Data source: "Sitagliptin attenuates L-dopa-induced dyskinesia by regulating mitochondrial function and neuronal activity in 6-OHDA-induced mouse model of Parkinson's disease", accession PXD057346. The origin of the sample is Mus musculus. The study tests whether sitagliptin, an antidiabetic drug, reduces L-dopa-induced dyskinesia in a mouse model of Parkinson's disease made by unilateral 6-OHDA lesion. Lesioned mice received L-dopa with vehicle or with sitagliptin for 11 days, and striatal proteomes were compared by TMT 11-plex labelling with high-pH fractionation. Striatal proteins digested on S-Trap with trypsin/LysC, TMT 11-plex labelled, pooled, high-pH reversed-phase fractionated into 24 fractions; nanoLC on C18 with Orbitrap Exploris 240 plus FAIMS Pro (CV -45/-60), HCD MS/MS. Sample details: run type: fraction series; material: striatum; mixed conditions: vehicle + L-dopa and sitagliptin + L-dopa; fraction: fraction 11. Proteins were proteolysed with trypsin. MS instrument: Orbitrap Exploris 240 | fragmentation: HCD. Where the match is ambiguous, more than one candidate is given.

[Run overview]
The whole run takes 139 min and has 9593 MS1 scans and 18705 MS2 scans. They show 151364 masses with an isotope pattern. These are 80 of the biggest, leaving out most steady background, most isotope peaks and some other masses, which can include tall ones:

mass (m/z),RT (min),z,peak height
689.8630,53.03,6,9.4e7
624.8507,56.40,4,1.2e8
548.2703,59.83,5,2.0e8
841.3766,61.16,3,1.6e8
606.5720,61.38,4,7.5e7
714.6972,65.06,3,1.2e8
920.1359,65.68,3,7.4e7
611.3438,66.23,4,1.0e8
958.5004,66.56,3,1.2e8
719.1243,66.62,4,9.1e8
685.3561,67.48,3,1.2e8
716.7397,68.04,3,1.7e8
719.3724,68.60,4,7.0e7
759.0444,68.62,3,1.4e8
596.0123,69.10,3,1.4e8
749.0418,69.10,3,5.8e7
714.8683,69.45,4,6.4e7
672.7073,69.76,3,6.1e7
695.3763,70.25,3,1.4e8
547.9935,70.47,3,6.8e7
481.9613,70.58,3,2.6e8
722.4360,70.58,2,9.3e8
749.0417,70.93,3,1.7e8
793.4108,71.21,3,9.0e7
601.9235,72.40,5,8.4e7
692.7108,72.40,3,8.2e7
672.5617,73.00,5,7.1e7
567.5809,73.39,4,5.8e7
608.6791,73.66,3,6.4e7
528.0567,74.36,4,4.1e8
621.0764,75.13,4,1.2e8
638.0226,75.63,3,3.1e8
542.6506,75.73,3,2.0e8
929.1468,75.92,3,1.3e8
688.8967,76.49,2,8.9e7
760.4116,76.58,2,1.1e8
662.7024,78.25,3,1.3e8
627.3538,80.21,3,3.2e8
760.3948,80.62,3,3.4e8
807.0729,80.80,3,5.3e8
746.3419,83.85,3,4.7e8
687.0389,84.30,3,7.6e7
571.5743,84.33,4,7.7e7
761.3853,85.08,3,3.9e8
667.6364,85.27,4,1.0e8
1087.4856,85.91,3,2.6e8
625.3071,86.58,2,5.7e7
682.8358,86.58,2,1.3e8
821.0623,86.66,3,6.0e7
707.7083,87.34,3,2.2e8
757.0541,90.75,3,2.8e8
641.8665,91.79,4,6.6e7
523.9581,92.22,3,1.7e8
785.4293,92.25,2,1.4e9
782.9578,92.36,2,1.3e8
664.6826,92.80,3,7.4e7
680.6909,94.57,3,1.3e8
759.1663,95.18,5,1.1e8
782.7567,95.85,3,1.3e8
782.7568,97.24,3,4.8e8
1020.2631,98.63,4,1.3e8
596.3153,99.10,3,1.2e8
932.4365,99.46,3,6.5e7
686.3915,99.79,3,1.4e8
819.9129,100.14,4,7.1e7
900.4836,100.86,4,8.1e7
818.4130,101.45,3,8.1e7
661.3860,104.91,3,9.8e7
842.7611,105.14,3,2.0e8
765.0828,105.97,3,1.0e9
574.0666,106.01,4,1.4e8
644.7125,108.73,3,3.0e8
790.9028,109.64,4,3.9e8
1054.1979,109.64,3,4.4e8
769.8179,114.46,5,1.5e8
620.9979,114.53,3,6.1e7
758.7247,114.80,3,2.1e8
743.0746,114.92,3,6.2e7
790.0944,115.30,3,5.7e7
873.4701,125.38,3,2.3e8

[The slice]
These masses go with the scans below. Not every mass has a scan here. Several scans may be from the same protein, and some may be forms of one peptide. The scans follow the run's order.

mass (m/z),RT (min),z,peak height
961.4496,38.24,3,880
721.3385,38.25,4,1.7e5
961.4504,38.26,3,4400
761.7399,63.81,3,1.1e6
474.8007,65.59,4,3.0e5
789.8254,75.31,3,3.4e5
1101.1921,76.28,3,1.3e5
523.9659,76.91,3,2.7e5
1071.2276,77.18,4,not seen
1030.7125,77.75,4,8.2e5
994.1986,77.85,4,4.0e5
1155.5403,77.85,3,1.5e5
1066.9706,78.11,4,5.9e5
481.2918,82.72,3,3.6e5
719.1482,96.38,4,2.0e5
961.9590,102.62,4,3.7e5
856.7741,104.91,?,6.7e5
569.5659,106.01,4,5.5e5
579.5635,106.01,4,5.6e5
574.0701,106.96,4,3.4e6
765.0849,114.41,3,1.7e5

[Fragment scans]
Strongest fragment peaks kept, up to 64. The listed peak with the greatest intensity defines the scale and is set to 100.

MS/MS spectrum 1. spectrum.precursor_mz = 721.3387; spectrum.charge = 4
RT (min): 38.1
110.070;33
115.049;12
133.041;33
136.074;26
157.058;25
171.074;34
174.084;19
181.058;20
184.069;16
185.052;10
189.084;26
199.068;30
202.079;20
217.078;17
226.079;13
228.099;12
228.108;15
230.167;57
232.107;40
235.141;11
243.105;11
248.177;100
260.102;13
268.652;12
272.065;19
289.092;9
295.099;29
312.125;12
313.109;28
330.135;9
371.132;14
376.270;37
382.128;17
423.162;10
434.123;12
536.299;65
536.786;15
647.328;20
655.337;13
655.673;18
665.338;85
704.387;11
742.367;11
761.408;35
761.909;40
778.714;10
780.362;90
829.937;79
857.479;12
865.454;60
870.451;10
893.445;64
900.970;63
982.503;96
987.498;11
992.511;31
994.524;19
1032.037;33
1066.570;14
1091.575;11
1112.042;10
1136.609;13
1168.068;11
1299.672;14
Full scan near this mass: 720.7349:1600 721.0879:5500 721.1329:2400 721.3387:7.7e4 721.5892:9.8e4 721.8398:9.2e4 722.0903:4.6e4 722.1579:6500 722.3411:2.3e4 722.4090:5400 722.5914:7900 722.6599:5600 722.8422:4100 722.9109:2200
Fragment matches: 376.270: y1 +K(+229.16), 536.299: y2 +C(+57.02), 268.652: y2(2+), 665.338: y3 +E, 780.362: y4 +D, 893.445: y5 +I, 992.511: y6 +V, 1091.575: y7 +V, 647.328: y3-H2O, 742.367: y11-NH3(2+), 312.125: int. SNQ-H2O, 330.135: int. SNQ, 423.162: int. C(+57.02)VY, 110.070: imm. H, 133.041: imm. C(cam), 136.074: imm. Y, 230.167: whole tag
Top hit: (+229.16)-ESNSNQC(+57.02)VYAAHNSVVIDEC(+57.02)K(+229.16)
ID confidence: very likely
Source protein: Excitatory amino acid transporter 2 (Slc1a2, P43006)

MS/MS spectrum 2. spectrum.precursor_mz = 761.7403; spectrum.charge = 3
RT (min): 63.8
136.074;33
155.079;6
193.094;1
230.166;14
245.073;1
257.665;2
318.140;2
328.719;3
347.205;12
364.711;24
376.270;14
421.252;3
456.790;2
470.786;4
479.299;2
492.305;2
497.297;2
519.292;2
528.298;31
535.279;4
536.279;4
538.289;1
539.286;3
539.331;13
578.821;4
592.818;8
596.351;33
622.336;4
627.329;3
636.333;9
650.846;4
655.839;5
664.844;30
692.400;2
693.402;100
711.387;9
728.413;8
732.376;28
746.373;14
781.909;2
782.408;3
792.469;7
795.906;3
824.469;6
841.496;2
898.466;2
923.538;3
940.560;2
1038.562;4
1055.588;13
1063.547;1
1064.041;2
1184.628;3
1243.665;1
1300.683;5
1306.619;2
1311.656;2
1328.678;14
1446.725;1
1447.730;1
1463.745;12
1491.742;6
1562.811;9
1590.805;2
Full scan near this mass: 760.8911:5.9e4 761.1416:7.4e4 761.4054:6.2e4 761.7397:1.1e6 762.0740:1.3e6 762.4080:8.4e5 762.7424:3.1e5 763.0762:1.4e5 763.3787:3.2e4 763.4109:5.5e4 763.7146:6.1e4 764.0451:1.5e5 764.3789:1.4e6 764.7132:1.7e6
Fragment matches: 376.270: y1 +K(+229.16), 539.331: y2 +Y, 596.351: y3 +G, 693.402: y4 +P, 347.205: y4(2+), 792.469: y5 +V, 257.665: b3(2+) +(+229.16)-AGR, 728.413: b5 +VD, 364.711: b5(2+), 841.496: b6 +L, 421.252: b6(2+), 940.560: b7 +V, 470.786: b7(2+), 1055.588: b8 +D, 528.298: b8(2+), 1184.628: b9 +E, 592.818: b9(2+), 636.333: b10(2+) +S, 1328.678: b11 +G, 664.844: b11(2+), 1491.742: b12 +Y, 746.373: b12(2+), 1590.805: b13 +V, 795.906: b13(2+), 497.297: b3-NH3, 711.387: b5-NH3, 824.469: b6-NH3, 923.538: b7-NH3, 1038.562: b8-NH3, 519.292: b8-H2O(2+), 627.329: b10-H2O(2+), 1311.656: b11-NH3, 655.839: b11-H2O(2+), 1300.683: a11, 1463.745: a12, 1562.811: a13, 155.079: int. PG, 245.073: int. DE, 318.140: int. PGY, 136.074: imm. Y, 230.166: whole tag
Top hit: (+229.16)-AGRVDLVDESGYVPGYK(+229.16)
ID confidence: near certain
Source protein: Tubulin polymerization-promoting protein (Tppp, Q7TQD2)

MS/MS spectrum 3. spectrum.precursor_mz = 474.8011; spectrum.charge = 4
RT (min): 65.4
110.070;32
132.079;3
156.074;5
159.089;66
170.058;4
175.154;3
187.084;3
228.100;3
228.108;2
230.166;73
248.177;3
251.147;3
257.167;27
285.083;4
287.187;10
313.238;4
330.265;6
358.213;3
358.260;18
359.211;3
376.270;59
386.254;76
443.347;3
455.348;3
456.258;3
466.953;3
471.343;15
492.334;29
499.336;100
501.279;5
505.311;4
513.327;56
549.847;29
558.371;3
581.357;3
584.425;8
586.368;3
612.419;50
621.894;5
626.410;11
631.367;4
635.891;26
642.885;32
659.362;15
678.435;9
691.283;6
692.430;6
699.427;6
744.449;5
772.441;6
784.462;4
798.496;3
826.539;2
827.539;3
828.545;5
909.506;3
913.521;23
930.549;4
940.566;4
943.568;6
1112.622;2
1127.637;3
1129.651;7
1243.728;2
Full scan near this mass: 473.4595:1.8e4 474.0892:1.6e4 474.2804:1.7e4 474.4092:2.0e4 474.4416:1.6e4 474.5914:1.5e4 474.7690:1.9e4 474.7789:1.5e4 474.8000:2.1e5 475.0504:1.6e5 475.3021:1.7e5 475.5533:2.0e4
Fragment matches: 376.270: y1 +K(+229.16), 513.327: y2 +H, 257.167: y2(2+), 626.410: y3 +I, 492.334: y4(2+) +K(+229.16), 549.847: y5(2+) +D, 642.885: y6(2+) +W, 699.427: y7(2+) +L, 287.187: b1 +(+229.16)-G, 386.254: b2 +V, 499.336: b3 +L, 612.419: b4 +L, 798.496: b5 +W, 913.521: b6 +D, 635.891: b7(2+) +K(+229.16), 692.430: b8(2+) +I, 358.260: a2, 471.343: a3, 584.425: a4, 251.147: int. IH, 586.368: int. DK(+229.16)I, 659.362: int. WDK(+229.16), 772.441: int. LWDK(+229.16), 110.070: imm. H, 159.089: imm. W, 230.166: whole tag
Top hit: (+229.16)-GVLLWDK(+229.16)IHK(+229.16)
ID confidence: near certain
Source protein: 5'-nucleotidase domain-containing protein 3 (Nt5dc3, Q3UHB1)

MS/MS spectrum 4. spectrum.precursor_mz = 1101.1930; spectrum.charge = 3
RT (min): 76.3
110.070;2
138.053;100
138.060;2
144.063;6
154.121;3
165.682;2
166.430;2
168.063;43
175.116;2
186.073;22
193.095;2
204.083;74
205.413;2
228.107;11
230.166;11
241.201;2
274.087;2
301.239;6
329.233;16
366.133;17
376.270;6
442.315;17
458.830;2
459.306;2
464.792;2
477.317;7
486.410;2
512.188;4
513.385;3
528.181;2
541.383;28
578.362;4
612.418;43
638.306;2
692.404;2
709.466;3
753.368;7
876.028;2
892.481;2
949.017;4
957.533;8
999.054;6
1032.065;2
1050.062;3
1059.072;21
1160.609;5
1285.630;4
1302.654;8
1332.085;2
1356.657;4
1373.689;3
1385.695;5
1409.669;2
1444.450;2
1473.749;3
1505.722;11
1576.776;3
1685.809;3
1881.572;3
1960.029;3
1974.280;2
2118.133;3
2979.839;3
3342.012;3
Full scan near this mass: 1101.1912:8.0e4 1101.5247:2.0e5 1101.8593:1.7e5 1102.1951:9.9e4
Fragment matches: 376.270: y1 +K(+229.16), 477.317: y2 +T, 578.362: y3 +T, 692.404: y4 +N, 892.481: y6 +EA, 1302.654: y10, 1373.689: y11 +A, 329.233: b1 +(+229.16)-V, 442.315: b2 +L, 541.383: b3 +V, 612.418: b4 +A, 459.306: y2-H2O, 1285.630: y10-NH3, 301.239: a1, 138.053: HexNAc fragment oxonium, 144.063: HexNAc fragment oxonium, 168.063: HexNAc-2H2O oxonium, 186.073: HexNAc-H2O oxonium, 204.083: HexNAc oxonium, 366.133: HexHexNAc oxonium, 512.188: HexHexNAcFuc oxonium, 957.533: Y0(2+), 1059.072: Y1(2+), 1160.609: Y2(2+), 230.166: whole tag
Top hit: (+229.16)-VLVAPPSEEANTTK(+229.16), glycosylated (about 1387 Da of glycan, composition uncertain)
ID confidence: very likely
Source protein: Excitatory amino acid transporter 2 (Slc1a2, P43006)

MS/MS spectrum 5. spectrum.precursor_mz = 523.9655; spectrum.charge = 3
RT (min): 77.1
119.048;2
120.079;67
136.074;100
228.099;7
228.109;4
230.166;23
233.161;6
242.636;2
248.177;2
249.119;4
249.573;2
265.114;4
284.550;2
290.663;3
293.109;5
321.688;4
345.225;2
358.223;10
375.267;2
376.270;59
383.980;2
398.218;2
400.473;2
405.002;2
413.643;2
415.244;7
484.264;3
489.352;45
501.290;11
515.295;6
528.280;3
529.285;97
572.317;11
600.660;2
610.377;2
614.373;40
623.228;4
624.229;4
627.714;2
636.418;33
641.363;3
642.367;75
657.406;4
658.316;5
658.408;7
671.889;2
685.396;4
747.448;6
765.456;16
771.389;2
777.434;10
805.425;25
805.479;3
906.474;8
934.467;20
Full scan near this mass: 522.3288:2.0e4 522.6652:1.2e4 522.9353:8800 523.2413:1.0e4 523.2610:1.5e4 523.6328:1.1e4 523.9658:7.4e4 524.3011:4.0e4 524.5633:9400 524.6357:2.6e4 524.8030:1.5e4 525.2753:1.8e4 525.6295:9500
Fragment matches: 376.270: y1 +K(+229.16), 489.352: y2 +L, 636.418: y3 +F, 765.456: y4 +E, 358.223: b1 +(+229.16)-Q, 415.244: b2 +G, 529.285: b3 +N, 642.367: b4 +L, 805.425: b5 +Y, 934.467: b6 +E, 747.448: y4-H2O, 398.218: b2-NH3, 501.290: a3, 614.373: a4, 777.434: a5, 906.474: a6, 265.114: int. YE-CO, 293.109: int. YE, 120.079: imm. F, 136.074: imm. Y, 230.166: whole tag
Top hit: (+229.16)-QGNLYEFLK(+229.16)
ID confidence: near certain
Source protein: 5'-nucleotidase domain-containing protein 3 (Nt5dc3, Q3UHB1)

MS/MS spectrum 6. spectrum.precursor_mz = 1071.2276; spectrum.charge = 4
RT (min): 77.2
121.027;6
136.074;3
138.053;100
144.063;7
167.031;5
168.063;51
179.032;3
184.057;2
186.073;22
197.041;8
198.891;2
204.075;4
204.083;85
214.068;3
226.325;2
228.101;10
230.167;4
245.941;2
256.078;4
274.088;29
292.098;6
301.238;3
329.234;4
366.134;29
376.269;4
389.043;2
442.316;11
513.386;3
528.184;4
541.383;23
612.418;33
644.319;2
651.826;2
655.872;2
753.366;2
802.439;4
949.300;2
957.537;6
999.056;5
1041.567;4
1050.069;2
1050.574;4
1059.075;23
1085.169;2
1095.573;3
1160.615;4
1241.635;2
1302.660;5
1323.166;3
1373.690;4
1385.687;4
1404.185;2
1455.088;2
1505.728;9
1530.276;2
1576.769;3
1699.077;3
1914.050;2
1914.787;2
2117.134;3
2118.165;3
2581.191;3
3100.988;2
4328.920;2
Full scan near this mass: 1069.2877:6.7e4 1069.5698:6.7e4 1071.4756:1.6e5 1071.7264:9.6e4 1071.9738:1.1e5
Fragment matches: 376.269: y1 +K(+229.16), 1302.660: y10, 1373.690: y11 +A, 329.234: b1 +(+229.16)-V, 442.316: b2 +L, 541.383: b3 +V, 612.418: b4 +A, 301.238: a1, 513.386: a3, 138.053: HexNAc fragment oxonium, 144.063: HexNAc fragment oxonium, 168.063: HexNAc-2H2O oxonium, 186.073: HexNAc-H2O oxonium, 204.083: HexNAc oxonium, 274.088: NeuAc-H2O oxonium, 292.098: NeuAc oxonium, 366.134: HexHexNAc oxonium, 528.184: Hex2HexNAc oxonium, 957.537: Y0(2+), 1059.075: Y1(2+), 1160.615: Y2(2+), 1241.635: Y3(2+), 2117.134: Y1, 230.167: whole tag
Top hit: (+229.16)-VLVAPPSEEANTTK(+229.16) with an N-glycan of about 2368 Da, composition not settled
ID confidence: very likely
Source protein: Excitatory amino acid transporter 2 (Slc1a2, P43006)

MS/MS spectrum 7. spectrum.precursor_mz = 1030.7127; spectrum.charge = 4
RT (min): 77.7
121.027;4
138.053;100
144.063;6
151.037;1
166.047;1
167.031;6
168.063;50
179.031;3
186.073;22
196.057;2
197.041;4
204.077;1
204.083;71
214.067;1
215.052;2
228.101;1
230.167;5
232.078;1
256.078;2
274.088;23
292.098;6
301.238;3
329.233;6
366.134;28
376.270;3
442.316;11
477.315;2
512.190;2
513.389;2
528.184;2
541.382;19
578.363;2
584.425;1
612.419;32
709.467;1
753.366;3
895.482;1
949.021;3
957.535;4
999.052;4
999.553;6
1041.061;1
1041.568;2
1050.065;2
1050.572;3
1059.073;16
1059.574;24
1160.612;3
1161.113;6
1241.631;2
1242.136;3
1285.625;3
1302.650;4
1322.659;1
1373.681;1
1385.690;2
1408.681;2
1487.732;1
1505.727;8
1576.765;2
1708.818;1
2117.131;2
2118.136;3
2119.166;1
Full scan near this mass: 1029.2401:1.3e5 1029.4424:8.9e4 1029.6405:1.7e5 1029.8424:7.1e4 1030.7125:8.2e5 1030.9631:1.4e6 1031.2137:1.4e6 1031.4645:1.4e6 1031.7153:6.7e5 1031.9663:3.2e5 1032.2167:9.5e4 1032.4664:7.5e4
Fragment matches: 376.270: y1 +K(+229.16), 477.315: y2 +T, 578.363: y3 +T, 1302.650: y10, 329.233: b1 +(+229.16)-V, 442.316: b2 +L, 541.382: b3 +V, 612.419: b4 +A, 709.467: b5 +P, 1285.625: y10-NH3, 301.238: a1, 513.389: a3, 584.425: a4, 138.053: HexNAc fragment oxonium, 144.063: HexNAc fragment oxonium, 168.063: HexNAc-2H2O oxonium, 186.073: HexNAc-H2O oxonium, 204.083: HexNAc oxonium, 274.088: NeuAc-H2O oxonium, 292.098: NeuAc oxonium, 366.134: HexHexNAc oxonium, 512.190: HexHexNAcFuc oxonium, 528.184: Hex2HexNAc oxonium, 957.535: Y0(2+), 1059.073: Y1(2+), 1160.612: Y2(2+), 1322.659: Y4(2+), 230.167: whole tag, 1059.574: Y1(2+) 13C, 1161.113: Y2(2+) 13C
Top hit: (+229.16)-VLVAPPSEEANTTK(+229.16) carrying about 2206 Da of N-glycan of unsettled composition
ID confidence: very likely
Source protein: Excitatory amino acid transporter 2 (Slc1a2, P43006)

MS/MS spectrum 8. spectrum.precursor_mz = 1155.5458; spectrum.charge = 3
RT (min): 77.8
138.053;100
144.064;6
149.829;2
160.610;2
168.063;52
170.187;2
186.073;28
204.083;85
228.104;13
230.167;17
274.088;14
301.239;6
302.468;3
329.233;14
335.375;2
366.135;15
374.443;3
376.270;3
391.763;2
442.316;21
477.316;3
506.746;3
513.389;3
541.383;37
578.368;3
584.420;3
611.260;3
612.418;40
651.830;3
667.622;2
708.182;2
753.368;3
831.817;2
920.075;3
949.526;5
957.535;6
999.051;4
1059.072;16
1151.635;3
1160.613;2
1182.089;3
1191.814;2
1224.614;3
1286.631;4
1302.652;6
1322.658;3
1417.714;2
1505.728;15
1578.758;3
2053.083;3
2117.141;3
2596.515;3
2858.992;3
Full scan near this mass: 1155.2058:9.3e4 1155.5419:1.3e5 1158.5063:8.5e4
Fragment matches: 376.270: y1 +K(+229.16), 477.316: y2 +T, 578.368: y3 +T, 1302.652: y10, 651.830: y10(2+), 329.233: b1 +(+229.16)-V, 442.316: b2 +L, 541.383: b3 +V, 612.418: b4 +A, 1151.635: b9, 301.239: a1, 513.389: a3, 584.420: a4, 138.053: HexNAc fragment oxonium, 144.064: HexNAc fragment oxonium, 168.063: HexNAc-2H2O oxonium, 186.073: HexNAc-H2O oxonium, 204.083: HexNAc oxonium, 366.135: HexHexNAc oxonium, 957.535: Y0(2+), 1059.072: Y1(2+), 1160.613: Y2(2+), 1322.658: Y4(2+), 2117.141: Y1, 611.260: int. PPSEEA, 230.167: whole tag
Top hit: (+229.16)-VLVAPPSEEANTTK(+229.16) plus an N-glycan near 1550 Da; its composition is open, taking the precursor as the M+1 isotope peak
ID confidence: very likely
Source protein: Excitatory amino acid transporter 2 (Slc1a2, P43006)

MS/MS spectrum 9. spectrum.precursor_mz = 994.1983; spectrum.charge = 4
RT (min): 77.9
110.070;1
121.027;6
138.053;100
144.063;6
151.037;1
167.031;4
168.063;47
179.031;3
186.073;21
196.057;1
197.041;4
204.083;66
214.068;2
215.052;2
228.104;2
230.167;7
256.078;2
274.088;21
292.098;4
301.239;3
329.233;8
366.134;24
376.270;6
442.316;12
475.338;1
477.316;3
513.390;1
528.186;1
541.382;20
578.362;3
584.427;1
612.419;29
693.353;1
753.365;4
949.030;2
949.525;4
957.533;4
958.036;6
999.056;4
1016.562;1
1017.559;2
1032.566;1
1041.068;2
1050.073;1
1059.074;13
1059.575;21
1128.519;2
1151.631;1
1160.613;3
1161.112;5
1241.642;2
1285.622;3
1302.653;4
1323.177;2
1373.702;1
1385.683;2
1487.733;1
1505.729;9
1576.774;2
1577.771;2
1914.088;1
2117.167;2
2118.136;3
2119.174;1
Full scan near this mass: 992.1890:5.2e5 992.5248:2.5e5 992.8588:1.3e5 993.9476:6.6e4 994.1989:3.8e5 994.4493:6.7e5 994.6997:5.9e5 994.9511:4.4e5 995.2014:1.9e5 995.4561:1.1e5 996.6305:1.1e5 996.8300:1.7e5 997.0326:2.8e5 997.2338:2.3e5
Fragment matches: 376.270: y1 +K(+229.16), 477.316: y2 +T, 578.362: y3 +T, 1302.653: y10, 1373.702: y11 +A, 329.233: b1 +(+229.16)-V, 442.316: b2 +L, 541.382: b3 +V, 612.419: b4 +A, 1151.631: b9, 1285.622: y10-NH3, 301.239: a1, 513.390: a3, 584.427: a4, 138.053: HexNAc fragment oxonium, 144.063: HexNAc fragment oxonium, 168.063: HexNAc-2H2O oxonium, 186.073: HexNAc-H2O oxonium, 204.083: HexNAc oxonium, 274.088: NeuAc-H2O oxonium, 292.098: NeuAc oxonium, 366.134: HexHexNAc oxonium, 528.186: Hex2HexNAc oxonium, 957.533: Y0(2+), 1059.074: Y1(2+), 1160.613: Y2(2+), 1241.642: Y3(2+), 230.167: whole tag, 958.036: Y0(2+) 13C, 1059.575: Y1(2+) 13C, 1161.112: Y2(2+) 13C
Top hit: (+229.16)-VLVAPPSEEANTTK(+229.16) with an N-glycan of about 2060 Da, composition not settled
ID confidence: very likely
Source protein: Excitatory amino acid transporter 2 (Slc1a2, P43006)

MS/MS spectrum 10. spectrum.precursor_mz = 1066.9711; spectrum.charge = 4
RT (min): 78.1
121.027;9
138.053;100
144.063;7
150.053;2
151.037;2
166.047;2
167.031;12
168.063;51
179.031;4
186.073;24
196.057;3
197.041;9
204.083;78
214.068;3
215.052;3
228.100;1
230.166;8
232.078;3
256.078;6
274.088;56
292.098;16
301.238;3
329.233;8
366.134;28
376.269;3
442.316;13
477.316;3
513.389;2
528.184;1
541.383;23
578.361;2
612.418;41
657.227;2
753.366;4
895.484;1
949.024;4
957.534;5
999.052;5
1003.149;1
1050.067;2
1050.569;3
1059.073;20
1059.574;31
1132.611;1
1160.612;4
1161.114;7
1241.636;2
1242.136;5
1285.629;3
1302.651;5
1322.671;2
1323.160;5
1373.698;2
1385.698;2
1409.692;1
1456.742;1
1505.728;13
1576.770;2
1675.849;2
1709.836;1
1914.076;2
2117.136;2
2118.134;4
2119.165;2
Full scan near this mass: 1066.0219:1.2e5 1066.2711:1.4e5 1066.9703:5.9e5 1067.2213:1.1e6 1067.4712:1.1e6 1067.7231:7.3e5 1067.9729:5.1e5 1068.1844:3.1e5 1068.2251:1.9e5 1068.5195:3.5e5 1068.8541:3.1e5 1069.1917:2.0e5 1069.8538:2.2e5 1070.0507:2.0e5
Fragment matches: 376.269: y1 +K(+229.16), 477.316: y2 +T, 578.361: y3 +T, 1302.651: y10, 1373.698: y11 +A, 329.233: b1 +(+229.16)-V, 442.316: b2 +L, 541.383: b3 +V, 612.418: b4 +A, 1285.629: y10-NH3, 301.238: a1, 513.389: a3, 138.053: HexNAc fragment oxonium, 144.063: HexNAc fragment oxonium, 168.063: HexNAc-2H2O oxonium, 186.073: HexNAc-H2O oxonium, 204.083: HexNAc oxonium, 366.134: HexHexNAc oxonium, 528.184: Hex2HexNAc oxonium, 957.534: Y0(2+), 1059.073: Y1(2+), 1160.612: Y2(2+), 1241.636: Y3(2+), 1322.671: Y4(2+), 1914.076: Y0, 2117.136: Y1, 230.166: whole tag, 1059.574: Y1(2+) 13C, 1161.114: Y2(2+) 13C, 1242.136: Y3(2+) 13C, 2118.134: Y1 13C
Top hit: (+229.16)-VLVAPPSEEAN(+2350.79)TTK(+229.16)
ID confidence: very likely
Source protein: Excitatory amino acid transporter 2 (Slc1a2, P43006)

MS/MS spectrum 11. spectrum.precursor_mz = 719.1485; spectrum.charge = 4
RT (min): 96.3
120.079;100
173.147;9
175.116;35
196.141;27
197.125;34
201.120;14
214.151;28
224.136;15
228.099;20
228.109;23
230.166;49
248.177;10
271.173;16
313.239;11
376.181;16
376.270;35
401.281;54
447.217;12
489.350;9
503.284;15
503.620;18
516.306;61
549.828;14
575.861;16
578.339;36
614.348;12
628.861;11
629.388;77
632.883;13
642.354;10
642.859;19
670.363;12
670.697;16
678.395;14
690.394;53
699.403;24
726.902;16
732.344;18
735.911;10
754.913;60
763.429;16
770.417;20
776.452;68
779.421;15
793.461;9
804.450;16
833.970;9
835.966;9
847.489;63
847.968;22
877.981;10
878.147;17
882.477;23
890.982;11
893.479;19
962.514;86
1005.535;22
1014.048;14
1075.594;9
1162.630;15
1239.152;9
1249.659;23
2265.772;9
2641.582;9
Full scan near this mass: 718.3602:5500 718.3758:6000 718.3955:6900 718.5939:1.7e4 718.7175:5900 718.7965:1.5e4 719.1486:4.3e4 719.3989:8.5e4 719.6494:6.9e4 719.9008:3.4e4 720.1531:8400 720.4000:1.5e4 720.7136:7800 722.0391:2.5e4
Fragment matches: 175.116: y1 +R, 401.281: y3 +LI, 516.306: y4 +D, 629.388: y5 +L, 776.452: y6 +F, 847.489: y7 +A, 962.514: y8 +D, 1075.594: y9 +L, 1162.630: y10 +S, 1249.659: y11 +S, 878.147: y20(3+), 763.429: b10(2+), 1014.048: b15(2+), 224.136: b2-H2O, 793.461: b6-NH3, 575.861: b7-NH3(2+), 632.883: b8-NH3(2+), 690.394: b9-NH3(2+), 754.913: b10-NH3(2+), 804.450: b11-NH3(2+), 847.968: b12-NH3(2+), 890.982: b13-H2O(2+), 1005.535: b15-NH3(2+), 214.151: a2, 271.173: a3, 201.120: int. SL, 376.181: int. FLD, 447.217: int. LDAF, 120.079: imm. F, 230.166: whole tag
Top hit: QLGPGK(+229.16)K(+229.16)NDEVSSLDAFLDLIR
ID confidence: near certain
Source protein: Excitatory amino acid transporter 2 (Slc1a2, P43006)

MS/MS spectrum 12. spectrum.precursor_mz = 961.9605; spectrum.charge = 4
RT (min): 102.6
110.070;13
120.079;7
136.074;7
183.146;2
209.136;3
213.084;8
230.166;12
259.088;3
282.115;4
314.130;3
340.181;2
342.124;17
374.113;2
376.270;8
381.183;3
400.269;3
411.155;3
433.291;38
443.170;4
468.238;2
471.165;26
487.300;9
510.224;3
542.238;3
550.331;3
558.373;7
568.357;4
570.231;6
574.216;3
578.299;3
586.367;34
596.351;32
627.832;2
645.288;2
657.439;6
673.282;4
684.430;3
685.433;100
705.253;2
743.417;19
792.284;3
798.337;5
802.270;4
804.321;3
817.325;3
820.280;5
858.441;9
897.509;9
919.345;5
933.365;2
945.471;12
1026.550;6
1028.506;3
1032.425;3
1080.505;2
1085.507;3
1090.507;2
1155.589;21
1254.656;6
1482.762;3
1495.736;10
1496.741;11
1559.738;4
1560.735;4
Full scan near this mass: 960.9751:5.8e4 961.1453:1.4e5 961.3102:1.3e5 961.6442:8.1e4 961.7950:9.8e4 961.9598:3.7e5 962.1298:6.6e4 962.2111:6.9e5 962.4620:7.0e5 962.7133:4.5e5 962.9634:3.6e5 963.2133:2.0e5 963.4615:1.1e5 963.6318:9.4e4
Fragment matches: 376.270: y1 +K(+229.16), 433.291: y2 +G, 596.351: y3 +Y, 743.417: y4 +F, 858.441: y5 +D, 945.471: y6 +S, 1559.738: y11, 400.269: b2 +(+229.16)-GL, 487.300: b3 +S, 586.367: b4 +V, 685.433: b5 +V, 897.509: b7 +PD, 1026.550: b8 +E, 1155.589: b9 +E, 1254.656: b10 +V, 1482.762: b12 +ID, 1028.506: y7-CH4SO, 1495.736: y11-CH4SO, 568.357: b4-H2O, 558.373: a4, 657.439: a5, 213.084: int. PD, 259.088: int. EE, 282.115: int. GSH, 340.181: int. PLE, 342.124: int. PDE, 374.113: int. DEE, 381.183: int. GSHV, 411.155: int. EGSH, 468.238: int. PLEQ, 471.165: int. PDEE, 570.231: int. PDEEV, 110.070: imm. H, 120.079: imm. F, 136.074: imm. Y, 230.166: whole tag, 1496.741: y11-CH4SO 13C, 1560.735: y11 13C
Top hit: (+229.16)-GLSVVPDEEVIDMYEGSHVPLEQM(+15.99)SDFYGK(+229.16)
ID confidence: very likely
Also possible: (+229.16)-GLSVVPDEEVIDM(+15.99)YEGSHVPLEQMSDFYGK(+229.16) - long shot
The site of the modification is ambiguous.
Source protein: 5'-nucleotidase domain-containing protein 3 (Nt5dc3, Q3UHB1)

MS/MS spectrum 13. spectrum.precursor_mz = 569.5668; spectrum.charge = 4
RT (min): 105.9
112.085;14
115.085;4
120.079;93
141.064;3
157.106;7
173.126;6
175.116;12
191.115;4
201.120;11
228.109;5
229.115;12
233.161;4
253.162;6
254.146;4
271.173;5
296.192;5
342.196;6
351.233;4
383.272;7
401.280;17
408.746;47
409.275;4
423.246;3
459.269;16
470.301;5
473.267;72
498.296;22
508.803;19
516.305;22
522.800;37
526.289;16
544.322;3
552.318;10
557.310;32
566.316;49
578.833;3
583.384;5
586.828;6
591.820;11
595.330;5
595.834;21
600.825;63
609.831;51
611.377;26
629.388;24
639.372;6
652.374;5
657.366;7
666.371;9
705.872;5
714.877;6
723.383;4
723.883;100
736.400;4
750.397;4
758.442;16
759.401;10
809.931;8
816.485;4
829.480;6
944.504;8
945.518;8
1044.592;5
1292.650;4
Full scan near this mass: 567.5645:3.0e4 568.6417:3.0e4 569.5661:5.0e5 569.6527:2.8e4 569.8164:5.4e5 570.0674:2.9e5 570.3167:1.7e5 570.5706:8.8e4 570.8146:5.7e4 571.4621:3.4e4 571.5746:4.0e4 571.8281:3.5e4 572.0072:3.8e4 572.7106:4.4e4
Fragment matches: none made
Top hit: unknown

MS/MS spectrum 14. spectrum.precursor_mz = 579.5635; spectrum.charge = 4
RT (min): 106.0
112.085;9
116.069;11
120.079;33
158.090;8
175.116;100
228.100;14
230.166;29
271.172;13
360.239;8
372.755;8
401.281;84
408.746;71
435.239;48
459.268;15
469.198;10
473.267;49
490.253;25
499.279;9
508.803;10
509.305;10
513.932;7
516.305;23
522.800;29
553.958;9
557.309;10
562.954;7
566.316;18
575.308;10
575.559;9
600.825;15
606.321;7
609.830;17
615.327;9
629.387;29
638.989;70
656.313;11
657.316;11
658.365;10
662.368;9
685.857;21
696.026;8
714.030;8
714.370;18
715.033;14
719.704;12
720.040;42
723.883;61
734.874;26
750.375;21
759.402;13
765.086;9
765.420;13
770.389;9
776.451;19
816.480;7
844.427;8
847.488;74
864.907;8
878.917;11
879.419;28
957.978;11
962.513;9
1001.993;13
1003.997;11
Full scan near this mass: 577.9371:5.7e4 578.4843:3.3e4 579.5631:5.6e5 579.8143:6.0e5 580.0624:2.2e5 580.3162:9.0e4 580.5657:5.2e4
Relative to scan 11, the neutral mass is about 558.34 Da lighter. Shared peaks include that scan's y1, y3, y4, y5, y6 and y7. Moved by the same mass, divided by the ion's charge: scan 11's b15(2+) to 734.874 (b9(2+) here).
Fragment matches: 175.116: y1 +R, 401.281: y3 +LI, 516.305: y4 +D, 629.387: y5 +L, 776.451: y6 +F, 847.488: y7 +A, 685.857: y12(2+), 750.375: y13(2+) +E, 864.907: y15(2+) +ND, 816.480: b3 +(+229.16)-K(+229.16)ND, 408.746: b3(2+), 473.267: b4(2+) +E, 522.800: b5(2+) +V, 566.316: b6(2+) +S, 609.830: b7(2+) +S, 734.874: b9(2+) +LD(+21.98), 770.389: b10(2+) +A, 957.978: b13(2+) +FLD, 158.090: y1-NH3, 271.172: y2-NH3, 499.279: y4-NH3, 557.309: b6-H2O(2+), 600.825: b7-H2O(2+), 575.308: parent-NH3(4+), 469.198: int. LD(+21.98)AF, 112.085: imm. R-NH3, 120.079: imm. F, 230.166: whole tag, 575.559: parent-NH3(4+) 13C
Top hit: (+229.16)-K(+229.16)NDEVSSLDAFLDLIR, carrying a sodium ion in place of a proton (+21.982 Da) at an undetermined site
ID confidence: very likely
Source protein: Excitatory amino acid transporter 2 (Slc1a2, P43006)

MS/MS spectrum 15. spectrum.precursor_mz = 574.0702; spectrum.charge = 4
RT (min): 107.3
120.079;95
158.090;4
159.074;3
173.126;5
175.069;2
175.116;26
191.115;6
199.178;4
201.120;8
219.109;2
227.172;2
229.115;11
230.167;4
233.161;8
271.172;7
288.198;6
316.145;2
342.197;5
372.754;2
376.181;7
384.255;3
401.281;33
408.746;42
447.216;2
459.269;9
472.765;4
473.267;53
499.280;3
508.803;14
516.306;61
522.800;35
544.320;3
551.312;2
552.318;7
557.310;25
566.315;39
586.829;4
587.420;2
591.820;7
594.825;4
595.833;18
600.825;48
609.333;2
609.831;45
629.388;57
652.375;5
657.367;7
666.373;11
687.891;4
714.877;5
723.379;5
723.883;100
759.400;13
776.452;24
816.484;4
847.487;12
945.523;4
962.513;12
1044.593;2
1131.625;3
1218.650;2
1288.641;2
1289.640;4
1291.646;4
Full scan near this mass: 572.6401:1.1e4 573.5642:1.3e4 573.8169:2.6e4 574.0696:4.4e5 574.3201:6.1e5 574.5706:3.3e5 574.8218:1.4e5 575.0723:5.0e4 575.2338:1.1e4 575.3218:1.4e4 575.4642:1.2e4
Compared with scan 14, the neutral mass is about 21.97 Da lighter. Shared peaks include scan 14's b6(2+), b7(2+), y1, y3, y4, y5, y6 and y7. Moved by the same mass, divided by the ion's charge: that scan's b9(2+) to 723.883, b10(2+) to 759.400.
Fragment matches: 175.116: y1 +R, 288.198: y2 +I, 401.281: y3 +L, 516.306: y4 +D, 629.388: y5 +L, 776.452: y6 +F, 847.487: y7 +A, 962.513: y8 +D, 587.420: b1 +(+229.16)-K(+229.16), 816.484: b3 +ND, 408.746: b3(2+), 945.523: b4 +E, 473.267: b4(2+), 1044.593: b5 +V, 522.800: b5(2+), 1131.625: b6 +S, 566.315: b6(2+), 1218.650: b7 +S, 609.831: b7(2+), 666.373: b8(2+) +L, 723.883: b9(2+) +D, 759.400: b10(2+) +A, 158.090: y1-NH3, 271.172: y2-NH3, 384.255: y3-NH3, 499.280: y4-NH3, 557.310: b6-H2O(2+), 600.825: b7-H2O(2+), 657.367: b8-H2O(2+), 714.877: b9-H2O(2+), 173.126: int. SL-CO, 175.069: int. SS, 191.115: int. AF-CO, 199.178: int. LI-CO, 201.120: int. SL, 219.109: int. AF, 227.172: int. LI, 229.115: int. EV, 316.145: int. EVS, 342.197: int. LDL, 376.181: int. FLD, 447.216: int. LDAF, 120.079: imm. F, 230.167: whole tag
Top hit: (+229.16)-K(+229.16)NDEVSSLDAFLDLIR
ID confidence: near certain
Source protein: Excitatory amino acid transporter 2 (Slc1a2, P43006)

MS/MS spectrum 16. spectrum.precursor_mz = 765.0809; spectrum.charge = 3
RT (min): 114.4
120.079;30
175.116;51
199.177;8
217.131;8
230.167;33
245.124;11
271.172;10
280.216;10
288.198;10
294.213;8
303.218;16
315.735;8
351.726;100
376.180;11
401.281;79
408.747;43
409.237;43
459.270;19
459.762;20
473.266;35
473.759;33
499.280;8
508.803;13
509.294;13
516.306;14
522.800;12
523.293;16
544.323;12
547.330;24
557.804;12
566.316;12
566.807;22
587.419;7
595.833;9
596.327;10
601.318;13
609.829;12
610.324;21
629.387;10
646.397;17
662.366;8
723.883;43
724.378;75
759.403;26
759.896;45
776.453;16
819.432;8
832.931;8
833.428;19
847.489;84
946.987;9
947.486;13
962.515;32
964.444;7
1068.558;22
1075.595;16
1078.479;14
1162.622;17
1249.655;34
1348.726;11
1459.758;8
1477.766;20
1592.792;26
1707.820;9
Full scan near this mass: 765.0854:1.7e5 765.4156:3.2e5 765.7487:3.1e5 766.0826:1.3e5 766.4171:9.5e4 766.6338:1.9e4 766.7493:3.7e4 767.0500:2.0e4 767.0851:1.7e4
Same neutral mass as scan 15, in a different charge state, but 7 min later. Recurring here: that scan's y1, y2, y3, y4, y5, y6, y7 and y8.
Fragment matches: 175.116: y1 +R, 288.198: y2 +I, 401.281: y3 +L, 516.306: y4 +D, 629.387: y5 +L, 776.453: y6 +F, 847.489: y7 +A, 962.515: y8 +D, 1075.595: y9 +L, 1162.622: y10 +S, 1249.655: y11 +S, 1348.726: y12 +V, 1477.766: y13 +E, 1592.792: y14 +D, 587.419: b1 +(+229.16)-K(+229.16), 294.213: b1(2+), 408.747: b3(2+) +ND, 473.266: b4(2+) +E, 522.800: b5(2+) +V, 566.316: b6(2+) +S, 609.829: b7(2+) +S, 723.883: b9(2+) +LD, 759.403: b10(2+) +A, 832.931: b11(2+) +F, 946.987: b13(2+) +LD, 271.172: y2-NH3, 499.280: y4-NH3, 1459.758: y13-H2O, 557.804: b6-NH3(2+), 601.318: b7-NH3(2+), 376.180: int. FLD, 120.079: imm. F, 230.167: whole tag, 724.378: b9(2+) 13C, 947.486: b13(2+) 13C
Top hit: (+229.16)-K(+229.16)NDEVSSLDAFLDLIR
ID confidence: very likely
Source protein: Excitatory amino acid transporter 2 (Slc1a2, P43006)

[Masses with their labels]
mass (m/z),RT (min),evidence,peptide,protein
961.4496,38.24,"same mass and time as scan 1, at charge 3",(+229.16)-ESNSNQC(+57.02)VYAAHNSVVIDEC(+57.02)K(+229.16),Slc1a2
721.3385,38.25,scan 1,(+229.16)-ESNSNQC(+57.02)VYAAHNSVVIDEC(+57.02)K(+229.16),Slc1a2
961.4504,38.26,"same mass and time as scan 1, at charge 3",(+229.16)-ESNSNQC(+57.02)VYAAHNSVVIDEC(+57.02)K(+229.16),Slc1a2
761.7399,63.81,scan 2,(+229.16)-AGRVDLVDESGYVPGYK(+229.16),Tppp
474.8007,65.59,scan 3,(+229.16)-GVLLWDK(+229.16)IHK(+229.16),Nt5dc3
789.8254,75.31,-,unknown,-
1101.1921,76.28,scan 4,(+229.16)-VLVAPPSEEANTTK(+229.16) carrying about 1387 Da of N-glycan of unsettled composition,Slc1a2
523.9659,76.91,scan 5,(+229.16)-QGNLYEFLK(+229.16),Nt5dc3
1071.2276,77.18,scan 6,(+229.16)-VLVAPPSEEANTTK(+229.16) plus an N-glycan near 2368 Da; its composition is open,Slc1a2
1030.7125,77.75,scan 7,"(+229.16)-VLVAPPSEEANTTK(+229.16) with an N-glycan of about 2206 Da, composition not settled",Slc1a2
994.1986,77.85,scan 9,"(+229.16)-VLVAPPSEEANTTK(+229.16), glycosylated (about 2060 Da of glycan, composition uncertain)",Slc1a2
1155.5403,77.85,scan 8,"(+229.16)-VLVAPPSEEANTTK(+229.16) with an N-glycan of about 1550 Da, composition not settled, taking the precursor as the M+1 isotope peak",Slc1a2
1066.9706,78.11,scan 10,(+229.16)-VLVAPPSEEAN(+2350.79)TTK(+229.16),Slc1a2
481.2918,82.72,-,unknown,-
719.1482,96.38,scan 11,QLGPGK(+229.16)K(+229.16)NDEVSSLDAFLDLIR,Slc1a2
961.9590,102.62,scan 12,(+229.16)-GLSVVPDEEVIDMYEGSHVPLEQM(+15.99)SDFYGK(+229.16) (site uncertain),Nt5dc3
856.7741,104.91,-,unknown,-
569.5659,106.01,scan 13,unknown,-
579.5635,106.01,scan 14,(+229.16)-K(+229.16)NDEVSSLDAFLDLIR + a sodium ion in place of a proton (+21.982 Da) (site open),Slc1a2
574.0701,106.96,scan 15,(+229.16)-K(+229.16)NDEVSSLDAFLDLIR,Slc1a2
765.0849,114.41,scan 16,(+229.16)-K(+229.16)NDEVSSLDAFLDLIR,Slc1a2

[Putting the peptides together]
- Scans 1, 4, 6, 7, 8, 9, 10, 11, 14, 15 and 16: 4 peptides of Excitatory amino acid transporter 2 (Slc1a2, P43006). These scans cover residues 152-173, 195-208 and 529-549 of its 572 residues.
- Scans 3, 5 and 12: 3 peptides of 5'-nucleotidase domain-containing protein 3 (Nt5dc3, Q3UHB1). These scans cover residues 174-203, 347-356 and 365-373 of its 546 residues.